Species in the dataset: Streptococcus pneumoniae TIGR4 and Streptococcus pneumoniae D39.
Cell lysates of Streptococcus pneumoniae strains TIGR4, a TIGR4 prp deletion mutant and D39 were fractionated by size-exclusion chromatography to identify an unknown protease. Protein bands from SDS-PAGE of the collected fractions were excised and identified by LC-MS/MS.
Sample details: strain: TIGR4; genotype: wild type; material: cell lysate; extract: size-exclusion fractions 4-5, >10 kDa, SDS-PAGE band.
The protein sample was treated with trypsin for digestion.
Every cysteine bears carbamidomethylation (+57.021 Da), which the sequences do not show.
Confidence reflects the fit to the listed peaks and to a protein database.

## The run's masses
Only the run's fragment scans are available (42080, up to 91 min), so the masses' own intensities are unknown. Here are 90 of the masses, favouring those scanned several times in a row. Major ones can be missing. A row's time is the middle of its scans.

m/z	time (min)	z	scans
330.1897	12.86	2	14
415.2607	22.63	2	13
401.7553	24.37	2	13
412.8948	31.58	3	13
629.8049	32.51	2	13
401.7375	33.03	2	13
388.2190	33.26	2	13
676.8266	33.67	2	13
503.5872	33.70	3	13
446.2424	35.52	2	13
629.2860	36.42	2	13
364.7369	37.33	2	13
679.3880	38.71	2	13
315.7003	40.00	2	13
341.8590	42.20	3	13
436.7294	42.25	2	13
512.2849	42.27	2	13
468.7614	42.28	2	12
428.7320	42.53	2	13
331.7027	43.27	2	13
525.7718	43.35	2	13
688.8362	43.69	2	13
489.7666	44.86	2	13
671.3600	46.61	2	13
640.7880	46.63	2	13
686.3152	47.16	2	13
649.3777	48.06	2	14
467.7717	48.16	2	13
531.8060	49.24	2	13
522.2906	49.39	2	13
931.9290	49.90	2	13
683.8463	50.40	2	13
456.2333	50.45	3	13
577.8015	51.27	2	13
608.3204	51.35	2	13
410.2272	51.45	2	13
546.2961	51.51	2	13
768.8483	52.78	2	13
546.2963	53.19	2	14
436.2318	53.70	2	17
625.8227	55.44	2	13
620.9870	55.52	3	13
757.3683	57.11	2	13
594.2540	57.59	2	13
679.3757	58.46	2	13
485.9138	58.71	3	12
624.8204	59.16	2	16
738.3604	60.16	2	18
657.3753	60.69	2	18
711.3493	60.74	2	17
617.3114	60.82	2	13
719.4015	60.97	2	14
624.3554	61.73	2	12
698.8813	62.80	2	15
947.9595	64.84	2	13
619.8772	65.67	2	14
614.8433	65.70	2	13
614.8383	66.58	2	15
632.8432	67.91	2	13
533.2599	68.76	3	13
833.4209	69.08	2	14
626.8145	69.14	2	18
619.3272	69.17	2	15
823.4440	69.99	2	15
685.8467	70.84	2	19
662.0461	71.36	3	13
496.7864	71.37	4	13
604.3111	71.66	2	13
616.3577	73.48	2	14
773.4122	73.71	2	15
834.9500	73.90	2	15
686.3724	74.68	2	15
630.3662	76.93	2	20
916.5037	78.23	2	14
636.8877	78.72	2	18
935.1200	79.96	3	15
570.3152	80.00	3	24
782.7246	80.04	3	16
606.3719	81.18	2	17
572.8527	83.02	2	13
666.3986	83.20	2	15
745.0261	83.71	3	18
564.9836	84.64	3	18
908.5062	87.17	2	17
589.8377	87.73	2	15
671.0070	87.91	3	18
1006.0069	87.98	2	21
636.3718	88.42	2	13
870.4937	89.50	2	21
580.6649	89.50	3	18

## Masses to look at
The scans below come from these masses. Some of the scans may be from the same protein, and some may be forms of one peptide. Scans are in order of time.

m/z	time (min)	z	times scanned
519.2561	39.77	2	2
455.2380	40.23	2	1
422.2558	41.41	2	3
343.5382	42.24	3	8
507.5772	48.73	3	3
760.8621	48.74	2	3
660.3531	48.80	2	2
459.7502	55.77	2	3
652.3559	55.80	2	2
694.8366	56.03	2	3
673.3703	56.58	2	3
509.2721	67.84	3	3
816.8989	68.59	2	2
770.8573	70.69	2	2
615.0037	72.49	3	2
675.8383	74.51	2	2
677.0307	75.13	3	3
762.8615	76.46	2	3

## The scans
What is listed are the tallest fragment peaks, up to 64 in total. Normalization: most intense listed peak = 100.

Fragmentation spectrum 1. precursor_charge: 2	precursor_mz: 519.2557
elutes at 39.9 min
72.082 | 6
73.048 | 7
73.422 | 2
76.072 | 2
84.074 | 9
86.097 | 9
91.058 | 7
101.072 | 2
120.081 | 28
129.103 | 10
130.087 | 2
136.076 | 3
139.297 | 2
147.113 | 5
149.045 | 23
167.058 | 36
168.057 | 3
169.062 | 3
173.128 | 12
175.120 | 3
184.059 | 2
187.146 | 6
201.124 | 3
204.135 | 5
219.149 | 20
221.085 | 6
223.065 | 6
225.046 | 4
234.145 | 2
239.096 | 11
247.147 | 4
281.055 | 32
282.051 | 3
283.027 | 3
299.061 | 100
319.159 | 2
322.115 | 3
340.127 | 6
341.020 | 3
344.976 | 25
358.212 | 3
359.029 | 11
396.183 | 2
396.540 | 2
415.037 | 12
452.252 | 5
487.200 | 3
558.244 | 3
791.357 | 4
Peptide: FVDSHFASK, very likely, 95%
From: Dihydroorotase (pyrC, Q97QN4)
Explained peaks: 147.11: y1, 234.15: y2, 452.25: y4, 791.36: y7, 396.18: y7(2+), 247.15: b2, 129.10: y1-H2O, 130.09: y1-NH3, 219.15: a2, 72.08: V immonium, 120.08: F immonium

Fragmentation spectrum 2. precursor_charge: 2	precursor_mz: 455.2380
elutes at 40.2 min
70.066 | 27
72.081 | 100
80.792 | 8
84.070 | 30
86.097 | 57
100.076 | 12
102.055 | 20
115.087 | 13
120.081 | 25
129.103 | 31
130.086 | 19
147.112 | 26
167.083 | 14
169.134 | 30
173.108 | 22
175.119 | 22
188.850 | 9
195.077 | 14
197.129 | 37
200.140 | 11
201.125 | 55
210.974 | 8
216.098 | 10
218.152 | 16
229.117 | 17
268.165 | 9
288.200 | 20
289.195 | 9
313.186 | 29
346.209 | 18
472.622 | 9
Peptide: VETSFGAAK, near certain, 98%
From: Membrane protein, putative (SPD_1717, A0A0H2ZQ22)
Explained peaks: 147.11: y1, 218.15: y2, 346.21: y4, 229.12: b2, 129.10: y1-H2O, 130.09: y1-NH3, 200.14: y2-H2O, 201.13: a2, 72.08: V immonium, 102.06: E immonium, 120.08: F immonium

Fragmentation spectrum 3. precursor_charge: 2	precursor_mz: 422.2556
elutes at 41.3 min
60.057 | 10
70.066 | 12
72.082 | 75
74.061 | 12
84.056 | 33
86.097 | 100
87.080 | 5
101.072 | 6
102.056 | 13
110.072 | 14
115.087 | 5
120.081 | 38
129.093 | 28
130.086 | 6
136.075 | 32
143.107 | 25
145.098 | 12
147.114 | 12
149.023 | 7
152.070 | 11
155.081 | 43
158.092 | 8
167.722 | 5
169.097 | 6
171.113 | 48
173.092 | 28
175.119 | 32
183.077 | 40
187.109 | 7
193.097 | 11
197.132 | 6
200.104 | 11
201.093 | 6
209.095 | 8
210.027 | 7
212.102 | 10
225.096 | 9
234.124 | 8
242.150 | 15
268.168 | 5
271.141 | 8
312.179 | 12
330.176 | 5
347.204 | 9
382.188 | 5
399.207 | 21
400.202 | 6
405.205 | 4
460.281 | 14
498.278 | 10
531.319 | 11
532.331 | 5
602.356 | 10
Peptide: IGAAAITAR, near certain, 99%
From: Serine hydroxymethyltransferase (glyA, Q04KR0)
Explained peaks: 175.12: y1, 347.20: y3, 460.28: y4, 531.32: y5, 602.36: y6, 171.11: b2, 242.15: b3, 158.09: y1-NH3, 330.18: y3-NH3, 200.10: internal-GAA, 271.14: internal-GAAA, 74.06: T immonium, 86.10: L/I immonium

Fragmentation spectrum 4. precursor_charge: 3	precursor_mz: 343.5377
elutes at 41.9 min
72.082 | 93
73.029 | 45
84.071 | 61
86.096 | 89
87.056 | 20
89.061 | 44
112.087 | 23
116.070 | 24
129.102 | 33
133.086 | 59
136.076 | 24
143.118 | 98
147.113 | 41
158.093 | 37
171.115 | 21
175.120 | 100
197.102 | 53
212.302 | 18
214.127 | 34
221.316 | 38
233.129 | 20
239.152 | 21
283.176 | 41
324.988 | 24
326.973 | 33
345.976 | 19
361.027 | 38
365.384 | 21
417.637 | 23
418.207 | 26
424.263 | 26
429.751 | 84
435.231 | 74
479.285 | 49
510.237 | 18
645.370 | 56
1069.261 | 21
Peptide: AVGRPIPYR, near certain, 99%
From: a variant or close relative of UDP-glucose 4-epimerase (galE-1, A0A0H2ZN75)
Explained peaks: 175.12: y1, 435.23: y3, 645.37: y5, 429.75: y7(2+), 479.29: y8(2+), 171.12: b2, 158.09: y1-NH3, 418.21: y3-NH3, 143.12: a2, 72.08: V immonium, 86.10: L/I immonium, 112.09: R-NH3 immonium, 136.08: Y immonium

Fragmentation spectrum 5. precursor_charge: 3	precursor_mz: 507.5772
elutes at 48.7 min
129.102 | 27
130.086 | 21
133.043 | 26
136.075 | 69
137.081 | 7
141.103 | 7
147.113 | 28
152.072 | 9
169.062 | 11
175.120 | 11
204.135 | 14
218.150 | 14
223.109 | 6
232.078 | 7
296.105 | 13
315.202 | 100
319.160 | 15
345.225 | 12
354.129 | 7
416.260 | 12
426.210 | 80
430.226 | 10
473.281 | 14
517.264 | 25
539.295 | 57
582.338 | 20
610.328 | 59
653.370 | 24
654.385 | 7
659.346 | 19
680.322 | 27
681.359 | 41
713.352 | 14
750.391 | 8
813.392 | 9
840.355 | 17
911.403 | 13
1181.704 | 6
Peptide: RPGDIAACYSDPAK, near certain, 99%
From: UDP-glucose 4-epimerase (galE-1, A0A0H2ZN75)
Explained peaks: 147.11: y1, 218.15: y2, 315.20: y3, 430.23: y4, 517.26: y5, 680.32: y6, 840.36: y7, 911.40: y8, 426.21: b4, 539.30: b5, 610.33: b6, 681.36: b7, 129.10: y1-H2O, 130.09: y1-NH3, 582.34: a6, 653.37: a7, 133.04: C(cam) immonium, 136.08: Y immonium

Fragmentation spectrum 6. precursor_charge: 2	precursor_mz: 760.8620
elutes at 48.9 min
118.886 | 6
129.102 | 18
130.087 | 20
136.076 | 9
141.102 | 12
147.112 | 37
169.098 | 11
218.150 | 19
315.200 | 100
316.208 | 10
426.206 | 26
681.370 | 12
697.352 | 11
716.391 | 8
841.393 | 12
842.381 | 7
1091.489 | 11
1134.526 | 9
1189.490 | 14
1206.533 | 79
The same neutral mass as scan 5, in a different charge state and at about the same time. Recurring here: scan 5's b4, b7, y1, y2 and y3.
Peptide: RPGDIAACYSDPAK, near certain, 99%
From: UDP-glucose 4-epimerase (galE-1, A0A0H2ZN75)
Explained peaks: 147.11: y1, 218.15: y2, 315.20: y3, 426.21: b4, 681.37: b7, 841.39: b8, 1091.49: b10, 1206.53: b11, 129.10: y1-H2O, 130.09: y1-NH3, 1189.49: b11-NH3, 141.10: internal-PA-CO, 169.10: internal-PA, 136.08: Y immonium

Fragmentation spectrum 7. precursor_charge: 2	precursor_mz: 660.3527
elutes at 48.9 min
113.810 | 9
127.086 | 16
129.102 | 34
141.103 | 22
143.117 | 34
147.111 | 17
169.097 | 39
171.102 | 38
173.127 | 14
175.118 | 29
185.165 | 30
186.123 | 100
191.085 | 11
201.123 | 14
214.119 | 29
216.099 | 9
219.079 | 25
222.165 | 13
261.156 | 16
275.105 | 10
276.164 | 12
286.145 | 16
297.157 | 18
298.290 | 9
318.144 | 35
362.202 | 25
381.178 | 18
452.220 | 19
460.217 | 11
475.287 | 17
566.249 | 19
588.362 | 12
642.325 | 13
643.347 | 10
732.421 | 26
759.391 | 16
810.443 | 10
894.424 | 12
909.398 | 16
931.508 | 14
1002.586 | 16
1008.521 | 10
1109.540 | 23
Peptide: AVM(ox)AAQGSILTNK, near certain, 99%
From: Serine hydroxymethyltransferase (glyA, Q04KR0)
Explained peaks: 147.11: y1, 261.16: y2, 362.20: y3, 475.29: y4, 588.36: y5, 732.42: y7, 931.51: y9, 318.14: b3, 460.22: b5, 129.10: y1-H2O, 143.12: a2

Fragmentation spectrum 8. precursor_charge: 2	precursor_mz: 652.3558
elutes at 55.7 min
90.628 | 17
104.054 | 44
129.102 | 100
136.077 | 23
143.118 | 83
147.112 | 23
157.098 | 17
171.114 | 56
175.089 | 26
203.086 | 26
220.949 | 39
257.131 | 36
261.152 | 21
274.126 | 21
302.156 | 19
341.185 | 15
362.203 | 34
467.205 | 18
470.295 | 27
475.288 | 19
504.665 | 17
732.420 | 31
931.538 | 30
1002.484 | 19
Compared with scan 7, the neutral mass is about 15.99 Da lighter. Recurring here: that scan's y1, y2, y3, y4 and y7. Moved by the same mass: scan 7's b3 to 302.16.
Peptide: AVMAAQGSILTNK, near certain, 99%
From: Serine hydroxymethyltransferase (glyA, Q04KR0)
Explained peaks: 147.11: y1, 261.15: y2, 362.20: y3, 475.29: y4, 732.42: y7, 931.54: y9, 171.11: b2, 302.16: b3, 129.10: y1-H2O, 143.12: a2, 175.09: internal-MA-CO, 203.09: internal-MA, 104.05: M immonium

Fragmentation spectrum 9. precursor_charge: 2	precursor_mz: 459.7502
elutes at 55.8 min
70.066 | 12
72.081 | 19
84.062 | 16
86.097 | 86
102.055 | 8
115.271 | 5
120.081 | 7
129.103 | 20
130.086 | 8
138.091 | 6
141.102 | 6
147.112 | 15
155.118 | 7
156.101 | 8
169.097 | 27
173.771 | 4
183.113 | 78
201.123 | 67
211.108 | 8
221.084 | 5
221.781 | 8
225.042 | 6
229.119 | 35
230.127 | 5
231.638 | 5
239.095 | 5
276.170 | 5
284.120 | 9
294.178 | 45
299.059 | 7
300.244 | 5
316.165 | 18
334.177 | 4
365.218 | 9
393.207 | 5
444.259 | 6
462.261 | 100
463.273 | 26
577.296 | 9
Peptide: EVLDPAFK, near certain, 99%
From: Serine hydroxymethyltransferase (glyA, Q04KR0)
Explained peaks: 147.11: y1, 294.18: y2, 365.22: y3, 231.64: y4(2+), 577.30: y5, 229.12: b2, 129.10: y1-H2O, 130.09: y1-NH3, 276.17: y2-H2O, 444.26: y4-H2O, 211.11: b2-H2O, 102.06: a1, 201.12: a2, 141.10: internal-PA-CO, 169.10: internal-PA, 284.12: internal-DPA, 316.17: internal-PAF, 70.07: P immonium, 72.08: V immonium, 86.10: L/I immonium, 120.08: F immonium

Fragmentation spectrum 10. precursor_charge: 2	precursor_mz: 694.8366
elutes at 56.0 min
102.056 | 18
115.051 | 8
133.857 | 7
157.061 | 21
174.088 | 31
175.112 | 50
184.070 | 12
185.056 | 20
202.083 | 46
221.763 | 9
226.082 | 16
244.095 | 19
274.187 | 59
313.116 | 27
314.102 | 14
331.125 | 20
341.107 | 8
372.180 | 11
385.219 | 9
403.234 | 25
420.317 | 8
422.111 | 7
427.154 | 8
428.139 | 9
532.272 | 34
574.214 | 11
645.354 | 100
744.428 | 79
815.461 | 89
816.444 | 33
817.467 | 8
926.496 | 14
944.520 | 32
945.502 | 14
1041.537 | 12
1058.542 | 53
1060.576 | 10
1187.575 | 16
Peptide: NSENEAVLEEVR, near certain, 99%
From: Serine hydroxymethyltransferase (glyA, Q04KR0)
Explained peaks: 274.19: y2, 403.23: y3, 532.27: y4, 645.35: y5, 744.43: y6, 815.46: y7, 944.52: y8, 1058.54: y9, 1187.58: y10, 202.08: b2, 331.13: b3, 574.21: b5, 385.22: y3-H2O, 926.50: y8-H2O, 1041.54: y9-NH3, 184.07: b2-H2O, 185.06: b2-NH3, 313.12: b3-H2O, 314.10: b3-NH3, 427.15: b4-H2O, 428.14: b4-NH3, 174.09: a2, 226.08: internal-EN-H2O, 244.10: internal-EN, 372.18: internal-LEE, 102.06: E immonium

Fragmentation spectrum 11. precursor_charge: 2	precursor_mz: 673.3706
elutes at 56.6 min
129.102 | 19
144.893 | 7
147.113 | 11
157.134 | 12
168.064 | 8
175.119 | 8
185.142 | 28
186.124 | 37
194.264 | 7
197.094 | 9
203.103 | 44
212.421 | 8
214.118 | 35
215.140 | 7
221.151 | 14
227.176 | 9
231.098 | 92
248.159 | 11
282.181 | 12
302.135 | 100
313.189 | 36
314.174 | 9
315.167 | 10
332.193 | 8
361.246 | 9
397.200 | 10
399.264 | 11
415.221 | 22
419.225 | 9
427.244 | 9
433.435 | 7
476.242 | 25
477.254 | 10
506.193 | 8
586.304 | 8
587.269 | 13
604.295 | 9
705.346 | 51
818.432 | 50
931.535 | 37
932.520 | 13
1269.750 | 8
Peptide: TEALLLTQGSNAK, near certain, 99%
From: Dihydroorotase (pyrC, Q97QN4)
Explained peaks: 147.11: y1, 332.19: y3, 419.23: y4, 476.24: y5, 604.30: y6, 705.35: y7, 818.43: y8, 931.54: y9, 231.10: b2, 302.14: b3, 415.22: b4, 129.10: y1-H2O, 315.17: y3-NH3, 586.30: y6-H2O, 587.27: y6-NH3, 203.10: a2, 215.14: internal-LT, 227.18: internal-LL

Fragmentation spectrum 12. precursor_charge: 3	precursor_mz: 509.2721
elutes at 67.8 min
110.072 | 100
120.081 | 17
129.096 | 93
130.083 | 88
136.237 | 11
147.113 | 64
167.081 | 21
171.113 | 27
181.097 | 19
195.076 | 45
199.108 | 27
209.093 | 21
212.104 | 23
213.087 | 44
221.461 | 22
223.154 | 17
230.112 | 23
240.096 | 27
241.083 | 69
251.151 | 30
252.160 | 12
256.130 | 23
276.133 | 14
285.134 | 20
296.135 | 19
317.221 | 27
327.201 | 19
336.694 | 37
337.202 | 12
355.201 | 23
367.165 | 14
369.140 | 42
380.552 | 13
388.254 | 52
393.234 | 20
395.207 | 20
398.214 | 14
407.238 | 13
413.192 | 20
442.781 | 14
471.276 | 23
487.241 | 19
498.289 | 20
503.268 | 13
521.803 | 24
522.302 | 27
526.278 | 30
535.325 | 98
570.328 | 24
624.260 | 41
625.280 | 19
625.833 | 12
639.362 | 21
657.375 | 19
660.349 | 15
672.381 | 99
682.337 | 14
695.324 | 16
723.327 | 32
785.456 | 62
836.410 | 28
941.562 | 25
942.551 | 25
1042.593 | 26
Peptide: QEEPTGVIHFAGLK, near certain, 99%
From: UDP-glucose 4-epimerase (galE-1, A0A0H2ZN75)
Explained peaks: 147.11: y1, 317.22: y3, 388.25: y4, 535.33: y5, 672.38: y6, 336.69: y6(2+), 785.46: y7, 393.23: y7(2+), 941.56: y9, 471.28: y9(2+), 1042.59: y10, 521.80: y10(2+), 570.33: y11(2+), 240.10: b2-H2O, 241.08: b2-NH3, 369.14: b3-H2O, 624.26: b6-H2O, 723.33: b7-H2O, 836.41: b8-H2O, 487.24: b9-H2O(2+), 230.11: a2, 503.27: prec-H2O(3+), 171.11: internal-GL, 181.10: internal-PT-H2O, 199.11: internal-PT, 223.15: internal-IH-CO, 251.15: internal-IH, 256.13: internal-PTG, 276.13: internal-FAG, 285.13: internal-HF, 398.21: internal-IHF, 407.24: internal-GVIH, 413.19: internal-HFAG, 110.07: H immonium, 120.08: F immonium, 522.30: y10(2+) M+1

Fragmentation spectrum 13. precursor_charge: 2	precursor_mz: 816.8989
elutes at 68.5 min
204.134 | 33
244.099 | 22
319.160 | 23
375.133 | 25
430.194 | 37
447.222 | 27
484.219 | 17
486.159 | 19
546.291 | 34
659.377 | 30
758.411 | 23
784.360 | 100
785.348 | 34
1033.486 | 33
Peptide: SGLDQVCDVLVQDGK, very likely, 90%
From: Dihydroorotase (pyrC, Q97QN4)
Explained peaks: 204.13: y2, 319.16: y3, 447.22: y4, 546.29: y5, 659.38: y6, 1033.49: y9, 430.19: y4-NH3, 375.13: internal-VCD

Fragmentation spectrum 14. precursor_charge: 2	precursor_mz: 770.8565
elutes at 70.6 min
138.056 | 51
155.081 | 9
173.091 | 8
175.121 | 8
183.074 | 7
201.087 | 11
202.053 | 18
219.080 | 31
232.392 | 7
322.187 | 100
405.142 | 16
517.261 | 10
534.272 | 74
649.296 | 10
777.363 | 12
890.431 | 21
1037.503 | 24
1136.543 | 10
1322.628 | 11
Peptide: AM(ox)ADVFLQDPDFR, near certain, 99%
From: Serine hydroxymethyltransferase (glyA, Q04KR0)
Explained peaks: 175.12: y1, 322.19: y2, 534.27: y4, 649.30: y5, 777.36: y6, 890.43: y7, 1037.50: y8, 1322.63: y11, 219.08: b2, 405.14: b4, 155.08: b2-CH4SO

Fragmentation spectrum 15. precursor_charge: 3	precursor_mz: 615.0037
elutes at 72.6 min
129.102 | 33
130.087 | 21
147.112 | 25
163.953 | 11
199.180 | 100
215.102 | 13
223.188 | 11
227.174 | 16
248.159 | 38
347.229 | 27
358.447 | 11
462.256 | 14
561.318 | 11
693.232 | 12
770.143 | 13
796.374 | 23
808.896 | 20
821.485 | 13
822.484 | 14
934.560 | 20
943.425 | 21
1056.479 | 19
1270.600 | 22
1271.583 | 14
Peptide: IISGGTENHLFLVDVTK, near certain, 99%
From: Serine hydroxymethyltransferase (glyA, Q04KR0)
Explained peaks: 147.11: y1, 248.16: y2, 347.23: y3, 462.26: y4, 561.32: y5, 821.49: y7, 934.56: y8, 227.17: b2, 129.10: y1-H2O, 130.09: y1-NH3, 199.18: a2, 215.10: internal-VD

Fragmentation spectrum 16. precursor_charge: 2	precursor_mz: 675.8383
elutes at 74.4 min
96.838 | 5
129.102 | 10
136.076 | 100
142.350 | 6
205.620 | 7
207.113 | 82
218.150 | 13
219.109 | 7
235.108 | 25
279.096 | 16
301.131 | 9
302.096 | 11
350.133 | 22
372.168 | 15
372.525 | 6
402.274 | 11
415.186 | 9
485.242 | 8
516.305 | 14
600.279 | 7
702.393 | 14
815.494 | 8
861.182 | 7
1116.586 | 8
Peptide: AYDADLWNAIAK, near certain, 99%
From: Serine hydroxymethyltransferase (glyA, Q04KR0)
Explained peaks: 218.15: y2, 402.27: y4, 516.31: y5, 702.39: y6, 815.49: y7, 1116.59: y10, 235.11: b2, 350.13: b3, 129.10: y1-H2O, 207.11: a2, 279.10: internal-YD, 301.13: internal-WN, 302.10: internal-DAD, 372.17: internal-WNA, 415.19: internal-DADL, 136.08: Y immonium

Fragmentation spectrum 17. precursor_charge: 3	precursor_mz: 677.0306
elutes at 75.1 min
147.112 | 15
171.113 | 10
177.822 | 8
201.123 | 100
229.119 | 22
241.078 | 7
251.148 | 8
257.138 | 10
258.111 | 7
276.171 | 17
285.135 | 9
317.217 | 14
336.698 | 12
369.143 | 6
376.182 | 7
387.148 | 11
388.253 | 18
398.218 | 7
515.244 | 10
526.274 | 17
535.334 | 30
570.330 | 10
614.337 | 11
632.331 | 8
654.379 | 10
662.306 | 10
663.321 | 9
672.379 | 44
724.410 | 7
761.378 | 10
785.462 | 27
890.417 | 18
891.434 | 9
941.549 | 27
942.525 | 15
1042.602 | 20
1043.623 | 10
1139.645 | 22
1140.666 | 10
Compared with scan 12, this peptide measures about 503.28 Da heavier. The peaks in common include that scan's y3, y4, y6, y6(2+), y7, y9, y10 and y11(2+).
Peptide: DIFKQEEPTGVIHFAGLK, near certain, 99%
From: UDP-glucose 4-epimerase (galE-1, A0A0H2ZN75)
Explained peaks: 147.11: y1, 317.22: y3, 388.25: y4, 672.38: y6, 336.70: y6(2+), 785.46: y7, 941.55: y9, 1042.60: y10, 1139.65: y11, 570.33: y11(2+), 229.12: b2, 376.18: b3, 632.33: b5, 761.38: b6, 890.42: b7, 614.34: b5-H2O, 201.12: a2, 171.11: internal-GL, 251.15: internal-IH, 257.14: internal-HF-CO, 276.17: internal-FK, 285.14: internal-HF, 387.15: internal-QEE, 398.22: internal-IHF, 515.24: internal-KQEE

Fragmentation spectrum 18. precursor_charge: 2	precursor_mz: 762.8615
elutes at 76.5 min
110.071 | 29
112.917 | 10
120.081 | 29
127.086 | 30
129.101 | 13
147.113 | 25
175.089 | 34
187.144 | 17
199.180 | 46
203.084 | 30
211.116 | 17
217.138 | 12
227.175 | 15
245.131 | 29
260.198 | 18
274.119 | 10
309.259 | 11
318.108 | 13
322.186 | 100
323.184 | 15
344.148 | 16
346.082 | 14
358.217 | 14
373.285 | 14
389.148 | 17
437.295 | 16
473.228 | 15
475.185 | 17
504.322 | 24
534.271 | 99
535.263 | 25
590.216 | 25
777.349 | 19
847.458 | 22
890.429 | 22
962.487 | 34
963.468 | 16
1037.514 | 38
Relative to scan 14, the neutral mass is about 15.99 Da lighter. The peaks in common include scan 14's y2, y4, y6, y7 and y8. Shifted by that mass: scan 14's b2 to 203.08, b4 to 389.15.
Peptide: AMADVFLQDPDFR, near certain, 99%
From: Serine hydroxymethyltransferase (glyA, Q04KR0)
Explained peaks: 322.19: y2, 534.27: y4, 777.35: y6, 890.43: y7, 1037.51: y8, 203.08: b2, 274.12: b3, 389.15: b4, 175.09: a2, 318.11: internal-MAD, 120.08: F immonium

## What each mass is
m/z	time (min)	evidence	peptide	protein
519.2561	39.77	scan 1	FVDSHFASK	pyrC
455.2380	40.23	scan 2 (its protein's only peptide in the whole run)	VETSFGAAK	Membrane protein, putative (A0A0H2ZQ22) (rests on one peptide)
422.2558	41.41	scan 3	IGAAAITAR	glyA
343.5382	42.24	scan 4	AVGRPIPYR	a variant or close relative of galE-1
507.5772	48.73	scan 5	RPGDIAACYSDPAK	galE-1
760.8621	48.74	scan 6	RPGDIAACYSDPAK	galE-1
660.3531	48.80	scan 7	AVM(ox)AAQGSILTNK	glyA
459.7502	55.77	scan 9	EVLDPAFK	glyA
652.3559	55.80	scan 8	AVMAAQGSILTNK	glyA
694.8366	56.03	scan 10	NSENEAVLEEVR	glyA
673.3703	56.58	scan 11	TEALLLTQGSNAK	pyrC
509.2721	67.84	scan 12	QEEPTGVIHFAGLK	galE-1
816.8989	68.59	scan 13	SGLDQVCDVLVQDGK	pyrC
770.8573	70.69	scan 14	AM(ox)ADVFLQDPDFR	glyA
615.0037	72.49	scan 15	IISGGTENHLFLVDVTK	glyA
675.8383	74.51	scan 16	AYDADLWNAIAK	glyA
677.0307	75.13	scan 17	DIFKQEEPTGVIHFAGLK	galE-1
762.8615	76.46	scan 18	AMADVFLQDPDFR	glyA

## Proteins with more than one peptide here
- Scans 1, 11 and 13: 3 peptides of Dihydroorotase (pyrC, Q97QN4). These scans cover residues 14-28, 262-274 and 386-394 of its 422 residues.
- Scans 3, 7, 8, 9, 10, 14, 15, 16 and 18: 7 peptides of Serine hydroxymethyltransferase (glyA, Q04KR0). These scans cover residues 10-21, 42-54, 277-284, 296-325, 364-372 and 392-403 of its 418 residues.
- Scans 4, 5, 6, 12 and 17: 4 peptides of UDP-glucose 4-epimerase (galE-1, A0A0H2ZN75) or of its close relatives.